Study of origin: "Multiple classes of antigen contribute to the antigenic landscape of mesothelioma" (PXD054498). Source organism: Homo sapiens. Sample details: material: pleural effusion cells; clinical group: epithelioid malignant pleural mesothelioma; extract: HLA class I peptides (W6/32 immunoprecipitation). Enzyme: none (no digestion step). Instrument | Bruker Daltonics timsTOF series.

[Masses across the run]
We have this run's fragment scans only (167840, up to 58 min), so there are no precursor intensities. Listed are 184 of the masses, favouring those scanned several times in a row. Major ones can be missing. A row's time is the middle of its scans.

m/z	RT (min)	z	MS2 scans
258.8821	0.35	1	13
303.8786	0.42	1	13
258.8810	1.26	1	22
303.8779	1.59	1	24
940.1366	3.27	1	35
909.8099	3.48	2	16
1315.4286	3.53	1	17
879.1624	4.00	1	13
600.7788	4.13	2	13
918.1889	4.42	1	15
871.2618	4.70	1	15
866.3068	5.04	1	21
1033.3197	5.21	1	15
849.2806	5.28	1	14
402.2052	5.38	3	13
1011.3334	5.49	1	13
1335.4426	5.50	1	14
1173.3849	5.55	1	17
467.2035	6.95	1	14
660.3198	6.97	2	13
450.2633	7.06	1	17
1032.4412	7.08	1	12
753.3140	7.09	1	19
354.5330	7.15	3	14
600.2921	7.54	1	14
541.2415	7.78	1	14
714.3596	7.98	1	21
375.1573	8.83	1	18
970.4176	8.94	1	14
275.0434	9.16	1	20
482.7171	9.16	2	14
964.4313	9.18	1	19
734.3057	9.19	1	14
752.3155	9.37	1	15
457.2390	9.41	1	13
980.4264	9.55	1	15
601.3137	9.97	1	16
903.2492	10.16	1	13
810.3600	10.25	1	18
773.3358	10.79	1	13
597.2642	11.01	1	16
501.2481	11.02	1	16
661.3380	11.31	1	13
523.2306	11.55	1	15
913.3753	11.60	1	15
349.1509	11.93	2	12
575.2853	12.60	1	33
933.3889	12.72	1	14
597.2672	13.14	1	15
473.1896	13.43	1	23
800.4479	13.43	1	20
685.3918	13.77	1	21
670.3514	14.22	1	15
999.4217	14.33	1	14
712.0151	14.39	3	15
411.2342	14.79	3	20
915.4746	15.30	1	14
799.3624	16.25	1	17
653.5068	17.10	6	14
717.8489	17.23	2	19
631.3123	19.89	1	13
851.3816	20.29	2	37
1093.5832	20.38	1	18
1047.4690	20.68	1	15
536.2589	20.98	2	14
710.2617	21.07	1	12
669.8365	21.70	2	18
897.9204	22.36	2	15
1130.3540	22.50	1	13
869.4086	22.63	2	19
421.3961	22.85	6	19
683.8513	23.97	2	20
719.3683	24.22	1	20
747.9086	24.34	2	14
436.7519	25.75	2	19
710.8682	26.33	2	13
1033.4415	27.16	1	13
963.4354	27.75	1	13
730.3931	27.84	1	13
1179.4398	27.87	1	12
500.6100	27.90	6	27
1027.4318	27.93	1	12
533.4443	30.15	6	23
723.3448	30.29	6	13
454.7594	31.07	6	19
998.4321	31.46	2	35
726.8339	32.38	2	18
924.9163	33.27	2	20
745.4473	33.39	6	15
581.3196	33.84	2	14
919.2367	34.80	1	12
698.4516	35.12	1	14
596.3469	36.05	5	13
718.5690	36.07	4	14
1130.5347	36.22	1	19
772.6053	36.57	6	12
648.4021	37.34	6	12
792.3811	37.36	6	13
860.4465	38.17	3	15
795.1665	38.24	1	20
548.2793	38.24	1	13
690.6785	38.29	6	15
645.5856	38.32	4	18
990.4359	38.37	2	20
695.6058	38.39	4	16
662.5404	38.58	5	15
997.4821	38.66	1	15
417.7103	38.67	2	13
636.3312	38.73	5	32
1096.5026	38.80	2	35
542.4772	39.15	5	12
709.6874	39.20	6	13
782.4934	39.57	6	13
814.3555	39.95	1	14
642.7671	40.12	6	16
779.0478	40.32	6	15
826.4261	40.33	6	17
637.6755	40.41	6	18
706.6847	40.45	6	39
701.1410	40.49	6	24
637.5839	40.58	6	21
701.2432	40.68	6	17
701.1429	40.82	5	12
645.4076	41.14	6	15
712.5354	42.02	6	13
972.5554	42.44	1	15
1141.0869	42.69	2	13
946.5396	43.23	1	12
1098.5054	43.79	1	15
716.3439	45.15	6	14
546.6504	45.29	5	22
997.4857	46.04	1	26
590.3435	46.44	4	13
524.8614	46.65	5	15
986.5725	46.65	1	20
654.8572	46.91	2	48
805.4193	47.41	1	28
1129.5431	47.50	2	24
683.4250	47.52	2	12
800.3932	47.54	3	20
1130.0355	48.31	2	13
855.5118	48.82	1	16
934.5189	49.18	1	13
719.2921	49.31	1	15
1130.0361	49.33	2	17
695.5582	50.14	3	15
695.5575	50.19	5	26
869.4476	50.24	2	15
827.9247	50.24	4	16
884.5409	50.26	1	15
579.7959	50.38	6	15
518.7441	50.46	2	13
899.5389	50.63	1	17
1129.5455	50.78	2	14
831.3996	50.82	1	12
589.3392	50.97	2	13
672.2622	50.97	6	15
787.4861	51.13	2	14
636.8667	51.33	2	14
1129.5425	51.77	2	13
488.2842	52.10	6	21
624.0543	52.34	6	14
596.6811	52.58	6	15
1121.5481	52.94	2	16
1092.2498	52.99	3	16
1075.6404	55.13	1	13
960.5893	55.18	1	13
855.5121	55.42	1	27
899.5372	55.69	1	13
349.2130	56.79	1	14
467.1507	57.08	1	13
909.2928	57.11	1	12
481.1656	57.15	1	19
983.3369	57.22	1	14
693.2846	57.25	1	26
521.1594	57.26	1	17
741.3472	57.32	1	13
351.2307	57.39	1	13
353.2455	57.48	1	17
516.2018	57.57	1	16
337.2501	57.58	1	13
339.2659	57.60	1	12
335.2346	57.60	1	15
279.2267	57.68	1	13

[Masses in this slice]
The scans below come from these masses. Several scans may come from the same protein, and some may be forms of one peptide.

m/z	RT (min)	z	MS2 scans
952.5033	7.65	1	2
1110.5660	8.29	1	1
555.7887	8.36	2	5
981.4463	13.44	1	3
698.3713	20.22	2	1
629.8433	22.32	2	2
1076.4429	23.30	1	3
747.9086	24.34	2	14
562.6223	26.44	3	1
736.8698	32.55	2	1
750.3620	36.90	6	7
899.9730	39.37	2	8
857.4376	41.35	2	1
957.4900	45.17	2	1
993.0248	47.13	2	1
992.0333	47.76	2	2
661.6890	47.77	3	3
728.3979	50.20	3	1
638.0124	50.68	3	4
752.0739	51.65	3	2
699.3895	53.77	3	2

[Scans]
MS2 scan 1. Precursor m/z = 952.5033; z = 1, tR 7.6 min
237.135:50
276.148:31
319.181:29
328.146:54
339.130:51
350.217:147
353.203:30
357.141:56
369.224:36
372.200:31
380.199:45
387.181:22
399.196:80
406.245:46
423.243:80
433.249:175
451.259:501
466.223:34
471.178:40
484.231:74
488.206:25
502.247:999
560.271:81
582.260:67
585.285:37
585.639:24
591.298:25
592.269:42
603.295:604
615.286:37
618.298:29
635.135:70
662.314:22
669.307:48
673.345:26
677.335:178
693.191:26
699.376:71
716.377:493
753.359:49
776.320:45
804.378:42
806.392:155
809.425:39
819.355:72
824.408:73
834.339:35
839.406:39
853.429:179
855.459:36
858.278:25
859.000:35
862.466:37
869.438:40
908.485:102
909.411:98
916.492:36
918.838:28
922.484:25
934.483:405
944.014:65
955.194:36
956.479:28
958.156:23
What each peak is:
y4	502.247
y5	603.295
b4	451.259
y6	716.377
p-H2O	934.483
y7	853.429
b6	677.335
b4-H2O	433.249
b7	806.392
b3	350.217
y4-H2O	484.231
int TPE	328.146
b2	237.135
y5-H2O	585.285
y2	276.148
y3-H2O	387.181
Top hit: VHLTPEEK, 99%
From: Hemoglobin subunit beta (HBB, P68871) (or a close relative)

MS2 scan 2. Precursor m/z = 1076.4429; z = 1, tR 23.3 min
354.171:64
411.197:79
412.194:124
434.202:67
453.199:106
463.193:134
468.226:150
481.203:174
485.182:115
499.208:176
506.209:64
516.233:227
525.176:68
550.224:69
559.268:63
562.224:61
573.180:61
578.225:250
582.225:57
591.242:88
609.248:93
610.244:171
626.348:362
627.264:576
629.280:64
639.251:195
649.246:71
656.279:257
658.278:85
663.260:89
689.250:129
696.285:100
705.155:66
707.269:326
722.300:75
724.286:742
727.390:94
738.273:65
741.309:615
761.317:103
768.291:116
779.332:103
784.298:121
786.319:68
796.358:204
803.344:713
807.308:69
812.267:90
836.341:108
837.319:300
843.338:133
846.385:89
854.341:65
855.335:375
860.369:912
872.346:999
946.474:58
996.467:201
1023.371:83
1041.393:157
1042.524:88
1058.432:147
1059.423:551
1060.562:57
What each peak is:
b8	872.346
y7	860.369
b7-NH3	724.286
y6	803.344
b7	741.309
b6	627.264
p-NH3	1059.423
y4	578.225
b5	499.208
b5-H2O	481.203
b6-NH3	610.244
p-H2O	1058.432
y7-NH3	843.338
b6-H2O	609.248
int GPQQ	411.197
y6-NH3	786.319
b8-H2O	854.341
int PQQ	354.171
Top hit: SEGPQQNMW, 99%
From: AT-rich interactive domain-containing protein 1B (ARID1B, Q8NFD5)

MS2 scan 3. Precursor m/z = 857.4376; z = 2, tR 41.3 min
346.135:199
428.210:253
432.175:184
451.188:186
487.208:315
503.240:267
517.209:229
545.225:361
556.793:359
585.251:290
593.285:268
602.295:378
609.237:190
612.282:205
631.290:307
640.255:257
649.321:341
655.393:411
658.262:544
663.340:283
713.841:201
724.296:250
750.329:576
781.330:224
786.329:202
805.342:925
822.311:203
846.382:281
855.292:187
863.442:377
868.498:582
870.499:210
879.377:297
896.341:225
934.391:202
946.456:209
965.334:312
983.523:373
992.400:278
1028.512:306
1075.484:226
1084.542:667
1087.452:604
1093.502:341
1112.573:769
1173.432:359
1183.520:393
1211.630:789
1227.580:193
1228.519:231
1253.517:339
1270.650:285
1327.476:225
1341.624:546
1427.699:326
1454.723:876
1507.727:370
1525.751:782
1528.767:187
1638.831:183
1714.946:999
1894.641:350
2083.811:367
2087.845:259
What each peak is:
b14	1454.723
b11	1211.630
b15	1525.751
b10	1112.573
b8	868.498
b6	655.393
y7	602.295
b9	983.523
b15-H2O	1507.727
b10^2	556.793
b13^2	663.340
y9	846.382
y6	503.240
y5-H2O	428.210
b16	1638.831
Top hit: ALWGKVNVDEVGGEALG, 99%
From: Hemoglobin subunit beta (HBB, P68871) (or a close relative)

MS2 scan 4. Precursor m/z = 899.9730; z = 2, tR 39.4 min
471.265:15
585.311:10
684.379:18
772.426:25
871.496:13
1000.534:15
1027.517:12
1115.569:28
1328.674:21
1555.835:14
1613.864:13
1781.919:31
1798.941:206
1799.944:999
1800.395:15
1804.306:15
What each peak is:
p	1798.941
y11	1115.569
y8	772.426
y13	1328.674
b6	684.379
y10	1000.534
b4	471.265
y15	1555.835
y9	871.496
b9	1027.517
b5	585.311
Top hit: WGKVNVDEVGGEALGRL, 90%
From: Hemoglobin subunit beta (HBB, P68871) (or a close relative)

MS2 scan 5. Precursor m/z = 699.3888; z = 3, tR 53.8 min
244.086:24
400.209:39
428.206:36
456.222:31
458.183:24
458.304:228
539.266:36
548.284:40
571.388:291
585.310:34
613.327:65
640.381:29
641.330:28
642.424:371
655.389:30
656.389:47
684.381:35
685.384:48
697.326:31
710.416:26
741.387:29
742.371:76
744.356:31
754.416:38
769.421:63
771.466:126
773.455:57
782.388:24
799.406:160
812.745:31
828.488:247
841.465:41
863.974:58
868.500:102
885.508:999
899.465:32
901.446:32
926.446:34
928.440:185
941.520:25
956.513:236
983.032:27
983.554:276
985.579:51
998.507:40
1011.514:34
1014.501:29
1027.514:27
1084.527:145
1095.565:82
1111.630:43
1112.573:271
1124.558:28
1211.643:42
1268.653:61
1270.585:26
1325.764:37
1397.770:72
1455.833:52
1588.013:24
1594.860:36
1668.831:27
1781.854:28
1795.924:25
Relative to scan 3, this peptide measures about 382.28 Da heavier. Recurring here: that scan's b6, b8, b10 and b11. Moved by the same mass: that scan's y6 to 885.508 (y9 here).
What each peak is:
y9	885.508
y6	642.424
y5	571.388
b10	1112.573
y8	828.488
y18^2	956.513
y4	458.304
y7	771.466
b8	868.500
b7	769.421
b12	1268.653
b11	1211.643
int VNVD	428.206
b6	655.389
b19^2	983.032
int NVDE	458.183
Top hit: ALWGKVNVDEVGGEALGRLL, 99%
From: Hemoglobin subunit beta (HBB, P68871) (or a close relative)

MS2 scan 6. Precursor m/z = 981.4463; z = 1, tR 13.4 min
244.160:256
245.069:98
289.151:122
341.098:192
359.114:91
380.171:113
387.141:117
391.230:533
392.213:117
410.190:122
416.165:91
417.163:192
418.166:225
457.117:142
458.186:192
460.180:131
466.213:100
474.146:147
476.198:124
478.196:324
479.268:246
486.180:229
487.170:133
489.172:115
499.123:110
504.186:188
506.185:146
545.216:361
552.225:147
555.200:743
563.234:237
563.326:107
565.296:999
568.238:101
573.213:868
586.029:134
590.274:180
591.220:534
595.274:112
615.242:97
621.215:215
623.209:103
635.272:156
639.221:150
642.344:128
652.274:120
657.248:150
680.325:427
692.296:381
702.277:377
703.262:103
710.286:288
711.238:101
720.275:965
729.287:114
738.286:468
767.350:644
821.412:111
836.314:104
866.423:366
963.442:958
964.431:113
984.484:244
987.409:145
What each peak is:
y5	565.296
b7-H2O	720.275
p-H2O	963.442
b6-H2O	573.213
y7	767.350
b6	591.220
y3	391.230
b7	738.286
y6	680.325
y8	866.423
a7	710.286
y2	244.160
a6	563.234
b5-H2O	486.180
b4	417.163
b5	504.186
a5	476.198
p-NH3	964.431
Top hit: DVSDSSFPK, 99%
From: AT-rich interactive domain-containing protein 1B (ARID1B, Q8NFD5)

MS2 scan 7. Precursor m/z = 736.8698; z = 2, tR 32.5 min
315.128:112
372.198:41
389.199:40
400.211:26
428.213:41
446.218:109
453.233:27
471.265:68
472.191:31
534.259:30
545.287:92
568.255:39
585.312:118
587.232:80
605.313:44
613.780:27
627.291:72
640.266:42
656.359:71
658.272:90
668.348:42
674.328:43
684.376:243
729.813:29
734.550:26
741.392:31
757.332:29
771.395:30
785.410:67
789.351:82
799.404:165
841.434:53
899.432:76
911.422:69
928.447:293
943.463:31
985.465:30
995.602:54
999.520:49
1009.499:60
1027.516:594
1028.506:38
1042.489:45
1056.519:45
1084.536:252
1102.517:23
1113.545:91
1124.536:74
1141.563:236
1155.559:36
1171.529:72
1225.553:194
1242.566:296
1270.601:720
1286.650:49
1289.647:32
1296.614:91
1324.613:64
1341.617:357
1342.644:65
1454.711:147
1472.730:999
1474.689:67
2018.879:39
Against scan 4, the neutral mass is about 326.21 Da lighter. Shared peaks include scan 4's b4, b5, b6 and b9. Shifted by that mass: scan 4's y8 to 446.218 (y5 here), y9 to 545.287 (y6 here), y10 to 674.328 (y7 here), y11 to 789.351 (y8 here).
What each peak is:
p	1472.730
b12	1270.601
b9	1027.516
b13	1341.617
b8	928.447
b10	1084.536
b6	684.376
b11	1141.563
b7	799.404
b5	585.312
int GGEA	315.128
y5	446.218
y6	545.287
a11	1113.545
y8	789.351
b11-NH3	1124.536
b12-NH3^2	627.291
b8-NH3	911.422
b4	471.265
b13-NH3	1324.613
b9-H2O	1009.499
a9	999.520
y13	1286.650
y7	674.328
y5-H2O	428.213
b3	372.198
y4	389.199
b9+i	1028.506
b10-NH3^2	534.259
b7^2	400.211
Top hit: WGKVNVDEVGGEAL, 99%
From: Hemoglobin subunit beta (HBB, P68871) (or a close relative)

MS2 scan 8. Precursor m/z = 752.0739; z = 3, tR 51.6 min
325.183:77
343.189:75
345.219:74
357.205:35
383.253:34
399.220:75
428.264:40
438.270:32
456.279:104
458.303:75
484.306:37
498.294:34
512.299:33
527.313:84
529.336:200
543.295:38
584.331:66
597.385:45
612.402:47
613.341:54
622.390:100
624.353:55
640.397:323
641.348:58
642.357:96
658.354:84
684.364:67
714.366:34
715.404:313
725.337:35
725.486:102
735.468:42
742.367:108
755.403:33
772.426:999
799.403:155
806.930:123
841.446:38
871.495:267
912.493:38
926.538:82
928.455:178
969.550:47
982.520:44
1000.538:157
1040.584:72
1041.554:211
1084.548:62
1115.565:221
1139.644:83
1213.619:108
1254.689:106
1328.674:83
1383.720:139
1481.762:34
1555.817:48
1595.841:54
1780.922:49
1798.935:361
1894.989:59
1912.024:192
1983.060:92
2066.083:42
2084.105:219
Relative to scan 4, this peptide measures about 455.27 Da heavier. Recurring here: scan 4's y8, y9, y10, y11, y13 and y15. Moved by the same mass: that scan's b4 to 926.538 (b9 here), b5 to 1040.584 (b10 here), b6 to 1139.644 (b11 here).
What each peak is:
y8	772.426
y17	1798.935
y7	715.404
y9	871.495
y11	1115.565
y20	2084.105
y5	529.336
y18	1912.024
y10	1000.538
b13	1383.720
y16^2	806.930
b12	1254.689
b5	456.279
b6	642.357
y19	1983.060
b11	1139.644
y13	1328.674
b9	926.538
b4-H2O	325.183
y4	458.303
y3	345.219
b10	1040.584
y18-NH3	1894.989
b6-H2O	624.353
y16-NH3	1595.841
y17-H2O	1780.922
y15	1555.817
y10-H2O	982.520
y20-H2O	2066.083
y14^2	714.366
y8-NH3	755.403
b5-H2O	438.270
Top hit: AVTALWGKVNVDEVGGEALGRL, 99%
From: Hemoglobin subunit beta (HBB, P68871) (or a close relative)

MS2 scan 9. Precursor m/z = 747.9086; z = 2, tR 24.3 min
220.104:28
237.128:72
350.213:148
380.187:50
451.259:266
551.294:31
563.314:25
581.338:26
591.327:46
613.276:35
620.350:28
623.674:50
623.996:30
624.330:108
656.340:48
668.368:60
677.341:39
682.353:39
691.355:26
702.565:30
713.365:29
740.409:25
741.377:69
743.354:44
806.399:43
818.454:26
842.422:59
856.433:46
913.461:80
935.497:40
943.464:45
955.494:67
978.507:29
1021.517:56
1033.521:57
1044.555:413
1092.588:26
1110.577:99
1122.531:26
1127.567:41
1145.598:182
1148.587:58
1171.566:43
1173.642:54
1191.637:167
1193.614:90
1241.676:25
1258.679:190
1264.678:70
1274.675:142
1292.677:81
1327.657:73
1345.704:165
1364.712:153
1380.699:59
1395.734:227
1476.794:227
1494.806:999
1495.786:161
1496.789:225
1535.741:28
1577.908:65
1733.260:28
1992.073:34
Relative to scan 1, this peptide measures about 542.31 Da heavier. Shared peaks include that scan's b2, b3, b4, b6 and b7. Shifted by that mass: that scan's y2 to 818.454 (y8 here), y4 to 1044.555 (y10 here), y5 to 1145.598 (y11 here), y6 to 1258.679 (y12 here), y7 to 1395.734 (y13 here).
What each peak is:
p	1494.806
y10	1044.555
b4	451.259
y13	1395.734
p+2i	1496.789
y12	1258.679
y11	1145.598
b11	1191.637
b13-H2O	1345.704
p+i	1495.786
b3	350.213
b12-H2O	1274.675
b12	1292.677
b2	237.128
a12	1264.678
b9	1021.517
b11-H2O	1173.642
b7	806.399
y11-H2O	1127.567
b6	677.341
b13^2	682.353
b10	1092.588
y8	818.454
y12-NH3	1241.676
Top hit: VHLTPEEKSAVTAL, 99%
From: Hemoglobin subunit beta (HBB, P68871) (or a close relative)

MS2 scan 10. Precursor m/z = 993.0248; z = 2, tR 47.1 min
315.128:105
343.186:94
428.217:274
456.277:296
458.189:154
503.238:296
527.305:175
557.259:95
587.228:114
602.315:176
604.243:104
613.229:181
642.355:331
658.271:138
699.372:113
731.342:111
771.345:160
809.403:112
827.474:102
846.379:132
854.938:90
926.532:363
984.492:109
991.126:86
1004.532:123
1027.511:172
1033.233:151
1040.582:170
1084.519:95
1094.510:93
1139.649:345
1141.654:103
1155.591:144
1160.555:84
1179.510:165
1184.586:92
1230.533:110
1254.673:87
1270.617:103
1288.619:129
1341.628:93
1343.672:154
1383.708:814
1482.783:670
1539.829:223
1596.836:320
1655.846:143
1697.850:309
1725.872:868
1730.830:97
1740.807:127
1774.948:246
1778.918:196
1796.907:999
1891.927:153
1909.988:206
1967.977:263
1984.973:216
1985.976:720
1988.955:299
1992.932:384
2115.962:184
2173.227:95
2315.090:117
Relative to scan 8, this peptide measures about 269.16 Da lighter. Shared peaks include that scan's b5, b6, b9, b10, b11, b12 and b13.
What each peak is:
b18	1796.907
b17	1725.872
b13	1383.708
b14	1482.783
b9	926.532
b11	1139.649
b6	642.355
b16	1596.836
y6	503.238
b5	456.277
y5-H2O	428.217
b15	1539.829
b19	1909.988
b18-H2O	1778.918
y7	602.315
b10	1040.582
y14	1343.672
int NVDE	458.189
y9	846.379
b7	699.372
y8	731.342
p-NH3^2	984.492
int GGEA	315.128
b8	827.474
b17-NH3^2	854.938
b12	1254.673
Top hit: AVTALWGKVNVDEVGGEALG, 90%
From: Hemoglobin subunit beta (HBB, P68871) (or a close relative)

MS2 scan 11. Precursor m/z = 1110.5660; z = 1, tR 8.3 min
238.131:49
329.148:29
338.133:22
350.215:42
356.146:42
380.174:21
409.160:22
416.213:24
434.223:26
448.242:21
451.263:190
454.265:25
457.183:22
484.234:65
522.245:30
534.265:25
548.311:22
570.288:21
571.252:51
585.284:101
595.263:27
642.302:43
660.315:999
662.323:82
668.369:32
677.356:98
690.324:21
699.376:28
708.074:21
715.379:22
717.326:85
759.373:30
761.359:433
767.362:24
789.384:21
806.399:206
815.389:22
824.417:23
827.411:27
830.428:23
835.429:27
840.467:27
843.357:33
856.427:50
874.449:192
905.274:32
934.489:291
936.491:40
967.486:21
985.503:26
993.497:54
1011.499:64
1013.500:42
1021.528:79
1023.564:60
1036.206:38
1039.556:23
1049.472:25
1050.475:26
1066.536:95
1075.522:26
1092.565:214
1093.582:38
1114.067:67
Compared with scan 1, this peptide measures about 158.06 Da heavier. Shared peaks include that scan's b3, b4 and b7. Moved by the same mass: that scan's y4 to 660.315 (y6 here), y5 to 761.359 (y7 here), y6 to 874.449 (y8 here), y7 to 1011.499 (y9 here).
What each peak is:
y6	660.315
y7	761.359
b8	934.489
p-H2O	1092.565
b7	806.399
y8	874.449
b4	451.263
b6	677.356
b9	1021.528
int PEEK	484.234
y9	1011.499
y9-H2O	993.497
y8-H2O	856.427
y6-H2O	642.302
b3	350.215
int PEE	356.146
p-H2O+i	1093.582
y4	434.223
y4-H2O	416.213
b5	548.311
int TPEE	457.183
int PEE-H2O	338.133
Top hit: VHLTPEEKSA, 99%
From: Hemoglobin subunit beta (HBB, P68871) (or a close relative)

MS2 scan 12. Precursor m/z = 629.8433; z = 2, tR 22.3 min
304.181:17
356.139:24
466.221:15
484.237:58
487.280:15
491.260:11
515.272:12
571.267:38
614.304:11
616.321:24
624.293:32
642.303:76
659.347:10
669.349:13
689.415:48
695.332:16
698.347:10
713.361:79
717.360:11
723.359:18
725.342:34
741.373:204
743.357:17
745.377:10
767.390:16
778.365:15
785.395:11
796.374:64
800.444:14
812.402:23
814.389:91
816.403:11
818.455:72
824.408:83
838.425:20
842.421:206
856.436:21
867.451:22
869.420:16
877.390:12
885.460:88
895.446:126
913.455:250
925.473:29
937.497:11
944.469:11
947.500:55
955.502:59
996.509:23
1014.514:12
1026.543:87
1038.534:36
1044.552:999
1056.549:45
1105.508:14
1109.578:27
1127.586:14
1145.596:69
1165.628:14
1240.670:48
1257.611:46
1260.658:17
Against scan 9, the neutral mass is about 236.13 Da lighter. The peaks in common include that scan's y8, y10 and y11. Moved by the same mass: scan 9's b9 to 785.395 (b7 here), b11 to 955.502 (b9 here), b12 to 1056.549 (b10 here).
What each peak is:
y10	1044.552
y10-H2O	1026.543
int PEEKSA	642.303
y8	818.455
y11	1145.596
b9	955.502
int PEEK	484.237
y9	947.500
y7	689.415
b10	1056.549
int PEEKS	571.267
b10-H2O	1038.534
b11-H2O	1109.578
int PEE	356.139
b8	856.436
b8-H2O	838.425
y3	304.181
b7-H2O	767.390
b11	1127.586
y8-H2O	800.444
b9-H2O	937.497
b7	785.395
Top hit: LTPEEKSAVTAL, 99%
From: Hemoglobin subunit beta (HBB, P68871) (or a close relative)

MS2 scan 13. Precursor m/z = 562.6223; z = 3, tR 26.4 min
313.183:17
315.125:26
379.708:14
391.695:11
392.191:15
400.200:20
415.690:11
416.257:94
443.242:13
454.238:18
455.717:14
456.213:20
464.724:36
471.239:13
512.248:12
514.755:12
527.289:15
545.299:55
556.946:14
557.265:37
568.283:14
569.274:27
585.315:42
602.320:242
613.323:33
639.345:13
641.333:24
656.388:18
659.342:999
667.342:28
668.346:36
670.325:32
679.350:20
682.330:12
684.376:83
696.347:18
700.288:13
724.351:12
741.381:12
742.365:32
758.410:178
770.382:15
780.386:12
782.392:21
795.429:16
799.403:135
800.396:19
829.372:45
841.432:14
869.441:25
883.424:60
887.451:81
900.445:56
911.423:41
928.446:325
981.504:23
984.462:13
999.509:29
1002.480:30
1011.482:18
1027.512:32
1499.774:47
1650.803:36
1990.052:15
Against scan 4, the neutral mass is about 113.09 Da lighter. Recurring here: that scan's b5, b6 and b9. Shifted by that mass: scan 4's y8 to 659.342 (y7 here), y9 to 758.410 (y8 here), y10 to 887.451 (y9 here), y11 to 1002.480 (y10 here).
What each peak is:
y7	659.342
b8	928.446
y6	602.320
y8	758.410
b7	799.403
y4	416.257
b6	684.376
y9	887.451
a8	900.445
y5	545.299
y15	1499.774
b5	585.315
b8-NH3	911.423
b8^2	464.724
b9	1027.512
y10	1002.480
a9	999.509
int GGEA	315.125
y9-H2O	869.441
y7-H2O	641.333
b8-NH3^2	456.213
b7+i	800.396
b4-NH3	454.238
a6	656.388
int VNV	313.183
y5-H2O	527.289
p-NH3^3	556.946
y8^2	379.708
b8-H2O^2	455.717
b5-NH3	568.283
y10-H2O	984.462
y8-NH3	741.381
b7-NH3^2	391.695
Top hit: WGKVNVDEVGGEALGR, 99%
From: Hemoglobin subunit beta (HBB, P68871) (or a close relative)

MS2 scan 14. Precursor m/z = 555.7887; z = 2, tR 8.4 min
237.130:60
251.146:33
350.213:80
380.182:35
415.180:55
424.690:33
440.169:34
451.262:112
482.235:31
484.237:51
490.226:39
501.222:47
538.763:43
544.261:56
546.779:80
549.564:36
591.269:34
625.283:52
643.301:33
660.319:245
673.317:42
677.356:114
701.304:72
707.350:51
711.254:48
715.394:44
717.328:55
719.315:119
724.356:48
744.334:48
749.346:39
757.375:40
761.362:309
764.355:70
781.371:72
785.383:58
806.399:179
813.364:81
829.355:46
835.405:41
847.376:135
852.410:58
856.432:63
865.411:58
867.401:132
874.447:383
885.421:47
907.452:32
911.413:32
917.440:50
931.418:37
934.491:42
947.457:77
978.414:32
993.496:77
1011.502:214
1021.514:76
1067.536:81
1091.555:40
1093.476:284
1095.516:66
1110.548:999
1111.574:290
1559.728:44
Same neutral mass as scan 11, at another charge and at about the same time. Shared peaks include scan 11's b6, b7, b8, b9, y6, y7, y8 and y9.
What each peak is:
y8	874.447
y7	761.362
y6	660.319
y9	1011.502
b7	806.399
b6	677.356
b4	451.262
p-H2O^2	546.779
b3	350.213
y9-H2O	993.496
b9	1021.514
y8-H2O	856.432
b2	237.130
int PEEK	484.237
y7-NH3	744.334
b8	934.491
Top hit: VHLTPEEKSA, 99%
From: Hemoglobin subunit beta (HBB, P68871) (or a close relative)

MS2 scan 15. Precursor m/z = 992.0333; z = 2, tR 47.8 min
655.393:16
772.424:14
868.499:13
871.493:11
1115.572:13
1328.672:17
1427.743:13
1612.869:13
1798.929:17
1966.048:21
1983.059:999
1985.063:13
Compared with scan 5, this peptide measures about 113.09 Da lighter. The peaks in common include that scan's b6 and b8. Shifted by that mass: that scan's y9 to 772.424 (y8 here).
What each peak is:
p	1983.059
y13	1328.672
y17	1798.929
b6	655.393
y8	772.424
y16	1612.869
y14	1427.743
y11	1115.572
b8	868.499
y9	871.493
Top hit: ALWGKVNVDEVGGEALGRL, 90%
From: Hemoglobin subunit beta (HBB, P68871) (or a close relative)

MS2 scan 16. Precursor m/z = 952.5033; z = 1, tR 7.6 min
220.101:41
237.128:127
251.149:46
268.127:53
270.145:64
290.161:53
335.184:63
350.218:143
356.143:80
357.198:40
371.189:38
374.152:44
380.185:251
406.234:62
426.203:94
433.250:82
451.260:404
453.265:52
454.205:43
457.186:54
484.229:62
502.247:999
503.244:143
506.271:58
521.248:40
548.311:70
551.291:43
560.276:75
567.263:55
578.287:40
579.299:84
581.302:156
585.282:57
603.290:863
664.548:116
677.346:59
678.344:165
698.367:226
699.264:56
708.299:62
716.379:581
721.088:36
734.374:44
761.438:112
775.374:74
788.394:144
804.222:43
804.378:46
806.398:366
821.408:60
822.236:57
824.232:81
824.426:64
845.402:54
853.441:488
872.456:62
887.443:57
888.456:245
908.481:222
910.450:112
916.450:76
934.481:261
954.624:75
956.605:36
The same precursor as scan 1 and at about the same time. Shared peaks include that scan's b3, b4, b6, b7, y4, y5, y6 and y7.
What each peak is:
y4	502.247
y5	603.290
y6	716.379
y7	853.441
b4	451.260
b7	806.398
p-H2O	934.481
y6-H2O	698.367
b7-H2O	788.394
b3	350.218
y4+i	503.244
b2	237.128
b4-H2O	433.250
int PEE	356.143
b5	548.311
y4-H2O	484.229
b6	677.346
y5-H2O	585.282
int TPEE	457.186
int HL	251.149
Top hit: VHLTPEEK, 99%
From: Hemoglobin subunit beta (HBB, P68871) (or a close relative)

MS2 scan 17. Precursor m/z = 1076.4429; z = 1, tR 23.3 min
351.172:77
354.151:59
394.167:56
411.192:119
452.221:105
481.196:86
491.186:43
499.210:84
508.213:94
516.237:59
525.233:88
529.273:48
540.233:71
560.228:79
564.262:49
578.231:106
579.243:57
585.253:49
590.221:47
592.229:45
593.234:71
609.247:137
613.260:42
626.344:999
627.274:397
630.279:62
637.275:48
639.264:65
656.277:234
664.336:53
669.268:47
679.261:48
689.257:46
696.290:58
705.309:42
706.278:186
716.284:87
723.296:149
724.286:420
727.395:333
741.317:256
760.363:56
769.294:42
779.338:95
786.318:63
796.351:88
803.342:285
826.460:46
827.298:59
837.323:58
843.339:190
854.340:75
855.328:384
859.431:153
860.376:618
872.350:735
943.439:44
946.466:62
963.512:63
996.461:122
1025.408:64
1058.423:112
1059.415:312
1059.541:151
Same precursor as scan 2 and at about the same time. The peaks in common include scan 2's b5, b6, b7, b8, y4, y6 and y7.
What each peak is:
b8	872.350
y7	860.376
b7-NH3	724.286
b6	627.274
b8-NH3	855.328
p-NH3	1059.415
y6	803.342
b7	741.317
y7-NH3	843.339
y5	706.278
b7-H2O	723.296
b6-H2O	609.247
int GPQQ	411.192
p-H2O	1058.423
y4	578.231
b5-H2O	481.196
b5	499.210
y4-H2O	560.228
b8-H2O	854.340
y6-NH3	786.318
y4+i	579.243
y5-NH3	689.257
Top hit: SEGPQQNMW, 99%
From: AT-rich interactive domain-containing protein 1B (ARID1B, Q8NFD5)

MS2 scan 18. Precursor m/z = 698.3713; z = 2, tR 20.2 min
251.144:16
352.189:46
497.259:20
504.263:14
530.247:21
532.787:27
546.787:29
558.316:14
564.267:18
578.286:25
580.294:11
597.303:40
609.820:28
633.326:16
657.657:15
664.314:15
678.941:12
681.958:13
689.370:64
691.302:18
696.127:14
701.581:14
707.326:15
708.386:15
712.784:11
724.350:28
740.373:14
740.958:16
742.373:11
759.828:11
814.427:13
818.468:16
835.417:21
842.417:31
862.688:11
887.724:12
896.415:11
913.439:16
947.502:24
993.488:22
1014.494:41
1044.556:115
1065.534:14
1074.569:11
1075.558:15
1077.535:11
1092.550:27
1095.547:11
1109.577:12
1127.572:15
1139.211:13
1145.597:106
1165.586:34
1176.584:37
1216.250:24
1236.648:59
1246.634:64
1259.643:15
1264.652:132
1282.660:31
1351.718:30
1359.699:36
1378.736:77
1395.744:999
Compared with scan 9, this peptide measures about 99.07 Da lighter. Shared peaks include that scan's y8, y10 and y11. Moved by the same mass: scan 9's b3 to 251.144 (b2 here), b4 to 352.189 (b3 here), b7 to 707.326 (b6 here), b11 to 1092.550 (b10 here).
What each peak is:
p	1395.744
b12	1264.652
y10	1044.556
y11	1145.597
b12-H2O	1246.634
p-H2O^2	689.370
a12	1236.648
b3	352.189
b11^2	597.303
b11-NH3	1176.584
b10^2	546.787
b10	1092.550
b5	578.286
y9	947.502
b9	993.488
b7	835.417
b9^2	497.259
b2	251.144
y8	818.468
b6	707.326
b10-NH3	1075.558
y11-H2O	1127.572
b10-H2O	1074.569
Top hit: HLTPEEKSAVTAL, 99%
From: Hemoglobin subunit beta (HBB, P68871) (or a close relative)

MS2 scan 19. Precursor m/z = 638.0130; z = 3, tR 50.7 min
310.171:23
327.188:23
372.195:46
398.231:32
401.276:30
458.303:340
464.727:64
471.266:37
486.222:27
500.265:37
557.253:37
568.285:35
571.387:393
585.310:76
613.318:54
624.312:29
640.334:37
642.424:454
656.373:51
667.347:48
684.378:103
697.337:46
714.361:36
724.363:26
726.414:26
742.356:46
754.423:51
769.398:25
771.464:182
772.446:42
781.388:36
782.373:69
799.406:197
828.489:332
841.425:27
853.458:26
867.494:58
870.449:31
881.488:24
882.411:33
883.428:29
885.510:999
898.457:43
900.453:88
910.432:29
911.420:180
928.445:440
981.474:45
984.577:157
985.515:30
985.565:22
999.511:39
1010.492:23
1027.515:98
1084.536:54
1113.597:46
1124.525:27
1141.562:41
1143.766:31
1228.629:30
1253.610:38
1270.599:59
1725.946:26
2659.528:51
Compared with scan 4, the neutral mass is about 113.09 Da heavier. Shared peaks include scan 4's b4, b5, b6 and b9. Moved by the same mass: scan 4's y8 to 885.510 (y9 here), y9 to 984.577 (y10 here), y11 to 1228.629 (y12 here).
What each peak is:
y9	885.510
y6	642.424
b8	928.445
y5	571.387
y4	458.303
y8	828.489
b7	799.406
y7	771.464
b8-NH3	911.420
y10	984.577
b6	684.378
b9	1027.515
a8	900.453
b5	585.310
b7-NH3	782.373
b8^2	464.727
b12	1270.599
y9-H2O	867.494
b10	1084.536
b6-NH3	667.347
b3	372.195
b11	1141.562
a9	999.511
b4	471.266
b7-H2O	781.388
b5-NH3	568.285
y12	1228.629
b8-H2O	910.432
b11-NH3	1124.525
y17	1725.946
b9-NH3	1010.492
y10+i	985.565
Top hit: WGKVNVDEVGGEALGRLL, 99%
From: Hemoglobin subunit beta (HBB, P68871) (or a close relative)

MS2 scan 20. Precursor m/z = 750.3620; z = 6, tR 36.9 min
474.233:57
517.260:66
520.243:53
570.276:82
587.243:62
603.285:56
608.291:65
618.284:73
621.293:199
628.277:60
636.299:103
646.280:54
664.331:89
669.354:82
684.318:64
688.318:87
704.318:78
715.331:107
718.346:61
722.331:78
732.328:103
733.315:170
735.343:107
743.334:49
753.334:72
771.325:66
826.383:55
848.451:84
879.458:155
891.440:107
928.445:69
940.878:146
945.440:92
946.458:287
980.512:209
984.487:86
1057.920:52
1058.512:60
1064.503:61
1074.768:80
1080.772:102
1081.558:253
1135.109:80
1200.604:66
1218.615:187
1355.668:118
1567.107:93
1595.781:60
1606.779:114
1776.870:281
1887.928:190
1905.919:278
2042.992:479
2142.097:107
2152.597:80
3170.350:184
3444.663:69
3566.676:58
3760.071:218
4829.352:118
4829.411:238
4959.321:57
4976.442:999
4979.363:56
What each peak is: -
Top hit: no confident match

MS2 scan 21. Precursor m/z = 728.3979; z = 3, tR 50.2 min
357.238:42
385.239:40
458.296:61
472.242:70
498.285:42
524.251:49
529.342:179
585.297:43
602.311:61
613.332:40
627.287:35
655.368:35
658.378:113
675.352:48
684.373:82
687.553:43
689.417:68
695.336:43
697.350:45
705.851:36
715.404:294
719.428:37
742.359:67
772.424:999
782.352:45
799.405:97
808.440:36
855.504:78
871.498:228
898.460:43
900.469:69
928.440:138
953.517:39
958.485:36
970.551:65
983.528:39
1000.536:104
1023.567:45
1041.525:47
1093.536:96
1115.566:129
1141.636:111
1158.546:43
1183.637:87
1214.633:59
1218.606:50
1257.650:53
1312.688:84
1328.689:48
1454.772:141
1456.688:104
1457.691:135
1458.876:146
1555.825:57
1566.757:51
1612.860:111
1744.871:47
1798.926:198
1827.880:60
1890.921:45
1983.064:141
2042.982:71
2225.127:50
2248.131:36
Relative to scan 8, this peptide measures about 71.03 Da lighter. Recurring here: that scan's y8, y9, y10, y11, y13, y15, y17 and y19. Shifted by that mass: that scan's b9 to 855.504 (b8 here), b12 to 1183.637 (b11 here), b13 to 1312.688 (b12 here).
What each peak is:
y8	772.424
y7	715.404
y9	871.498
y17	1798.926
y5	529.342
y19	1983.064
y11	1115.566
y6	658.378
y16	1612.860
y10	1000.536
b11	1183.637
b12	1312.688
b8	855.504
y4	458.296
y12	1214.633
y15	1555.825
y13	1328.689
b4	385.239
y10-NH3	983.528
y14-NH3^2	705.851
Top hit: VTALWGKVNVDEVGGEALGRL, 99%
From: Hemoglobin subunit beta (HBB, P68871) (or a close relative)

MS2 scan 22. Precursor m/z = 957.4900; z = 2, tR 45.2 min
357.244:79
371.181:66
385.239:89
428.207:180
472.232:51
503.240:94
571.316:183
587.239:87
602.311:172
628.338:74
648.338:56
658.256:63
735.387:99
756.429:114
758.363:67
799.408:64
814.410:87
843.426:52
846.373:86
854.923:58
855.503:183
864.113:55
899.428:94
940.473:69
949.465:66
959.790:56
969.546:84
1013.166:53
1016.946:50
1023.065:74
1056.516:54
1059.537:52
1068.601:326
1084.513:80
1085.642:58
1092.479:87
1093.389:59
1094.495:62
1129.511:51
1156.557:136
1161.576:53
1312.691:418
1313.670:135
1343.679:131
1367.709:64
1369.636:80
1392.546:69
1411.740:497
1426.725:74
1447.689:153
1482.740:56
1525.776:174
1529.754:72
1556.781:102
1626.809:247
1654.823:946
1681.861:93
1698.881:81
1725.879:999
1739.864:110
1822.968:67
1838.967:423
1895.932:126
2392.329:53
Compared with scan 10, the neutral mass is about 71.07 Da lighter. Recurring here: that scan's y6, y7, y9 and y14. Moved by the same mass: scan 10's b11 to 1068.601 (b10 here), b14 to 1411.740 (b13 here), b16 to 1525.776 (b15 here), b17 to 1654.823 (b16 here).
What each peak is:
b17	1725.879
b16	1654.823
b13	1411.740
b18	1838.967
b12	1312.691
b10	1068.601
a16	1626.809
b8	855.503
b5	571.316
y5-H2O	428.207
b15	1525.776
y7	602.311
y14	1343.679
b7	756.429
y18-NH3^2	899.428
y6	503.240
b4	385.239
y9	846.373
b9	969.546
a4	357.244
b6	628.338
y15	1529.754
y4-H2O	371.181
b17-NH3^2	854.923
b12-NH3^2	648.338
Top hit: VTALWGKVNVDEVGGEALG, 99%
From: Hemoglobin subunit beta (HBB, P68871) (or a close relative)

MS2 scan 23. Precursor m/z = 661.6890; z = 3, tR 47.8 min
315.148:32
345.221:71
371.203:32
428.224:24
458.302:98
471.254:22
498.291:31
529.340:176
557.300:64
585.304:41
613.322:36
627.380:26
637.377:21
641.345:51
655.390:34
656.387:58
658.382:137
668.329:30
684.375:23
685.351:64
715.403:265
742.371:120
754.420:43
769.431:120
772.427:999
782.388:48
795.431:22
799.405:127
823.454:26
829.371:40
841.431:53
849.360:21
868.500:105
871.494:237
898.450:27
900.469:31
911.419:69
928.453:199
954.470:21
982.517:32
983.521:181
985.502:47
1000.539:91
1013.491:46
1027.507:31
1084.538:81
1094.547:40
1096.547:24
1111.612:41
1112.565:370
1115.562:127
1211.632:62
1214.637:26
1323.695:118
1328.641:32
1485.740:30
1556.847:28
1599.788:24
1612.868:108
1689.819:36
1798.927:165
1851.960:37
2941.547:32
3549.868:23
Same neutral mass as scan 15, in a different charge state and at about the same time. The peaks in common include scan 15's b6, b8, y8, y9, y11, y16 and y17.
What each peak is:
y8	772.427
b10	1112.565
y7	715.403
y9	871.494
b9	983.521
y5	529.340
y17	1798.927
y6	658.382
y11	1115.562
b7	769.431
y16	1612.868
b8	868.500
y4	458.302
y10	1000.539
y3	345.221
b11	1211.632
y8-H2O	754.420
b10-H2O	1094.547
b18	1851.960
b6	655.390
b3	371.203
y10-H2O	982.517
y12	1214.637
b4	428.224
b6-H2O	637.377
Top hit: ALWGKVNVDEVGGEALGRL, 99%
From: Hemoglobin subunit beta (HBB, P68871) (or a close relative)

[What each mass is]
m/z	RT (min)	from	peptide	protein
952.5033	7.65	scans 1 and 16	VHLTPEEK	HBB (or a close relative)
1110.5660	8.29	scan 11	VHLTPEEKSA	HBB (or a close relative)
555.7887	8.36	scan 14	VHLTPEEKSA	HBB (or a close relative)
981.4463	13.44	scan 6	DVSDSSFPK	ARID1B
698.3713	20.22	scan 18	HLTPEEKSAVTAL	HBB (or a close relative)
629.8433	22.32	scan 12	LTPEEKSAVTAL	HBB (or a close relative)
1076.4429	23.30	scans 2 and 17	SEGPQQNMW	ARID1B
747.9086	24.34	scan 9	VHLTPEEKSAVTAL	HBB (or a close relative)
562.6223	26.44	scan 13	WGKVNVDEVGGEALGR	HBB (or a close relative)
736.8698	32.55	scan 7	WGKVNVDEVGGEAL	HBB (or a close relative)
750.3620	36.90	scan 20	unknown	-
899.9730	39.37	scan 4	WGKVNVDEVGGEALGRL	HBB (or a close relative)
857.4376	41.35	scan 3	ALWGKVNVDEVGGEALG	HBB (or a close relative)
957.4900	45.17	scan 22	VTALWGKVNVDEVGGEALG	HBB (or a close relative)
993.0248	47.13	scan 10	AVTALWGKVNVDEVGGEALG	HBB (or a close relative)
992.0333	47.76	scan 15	ALWGKVNVDEVGGEALGRL	HBB (or a close relative)
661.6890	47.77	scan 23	ALWGKVNVDEVGGEALGRL	HBB (or a close relative)
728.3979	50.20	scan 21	VTALWGKVNVDEVGGEALGRL	HBB (or a close relative)
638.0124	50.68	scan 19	WGKVNVDEVGGEALGRLL	HBB (or a close relative)
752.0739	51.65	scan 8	AVTALWGKVNVDEVGGEALGRL	HBB (or a close relative)
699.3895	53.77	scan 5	ALWGKVNVDEVGGEALGRLL	HBB (or a close relative)

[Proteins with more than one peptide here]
- Scans 1, 3, 4, 5, 7, 8, 9, 10, 11, 12, 13, 14, 15, 16, 18, 19, 21, 22 and 23: 16 peptides of Hemoglobin subunit beta (HBB, P68871). These scans cover residues 2-33 of its 147 residues. 1 of the peptides could also come from a close relative.
- Scans 2, 6 and 17: 2 peptides of AT-rich interactive domain-containing protein 1B (ARID1B, Q8NFD5). These scans cover residues 1312-1320 and 1527-1535 of its 2319 residues.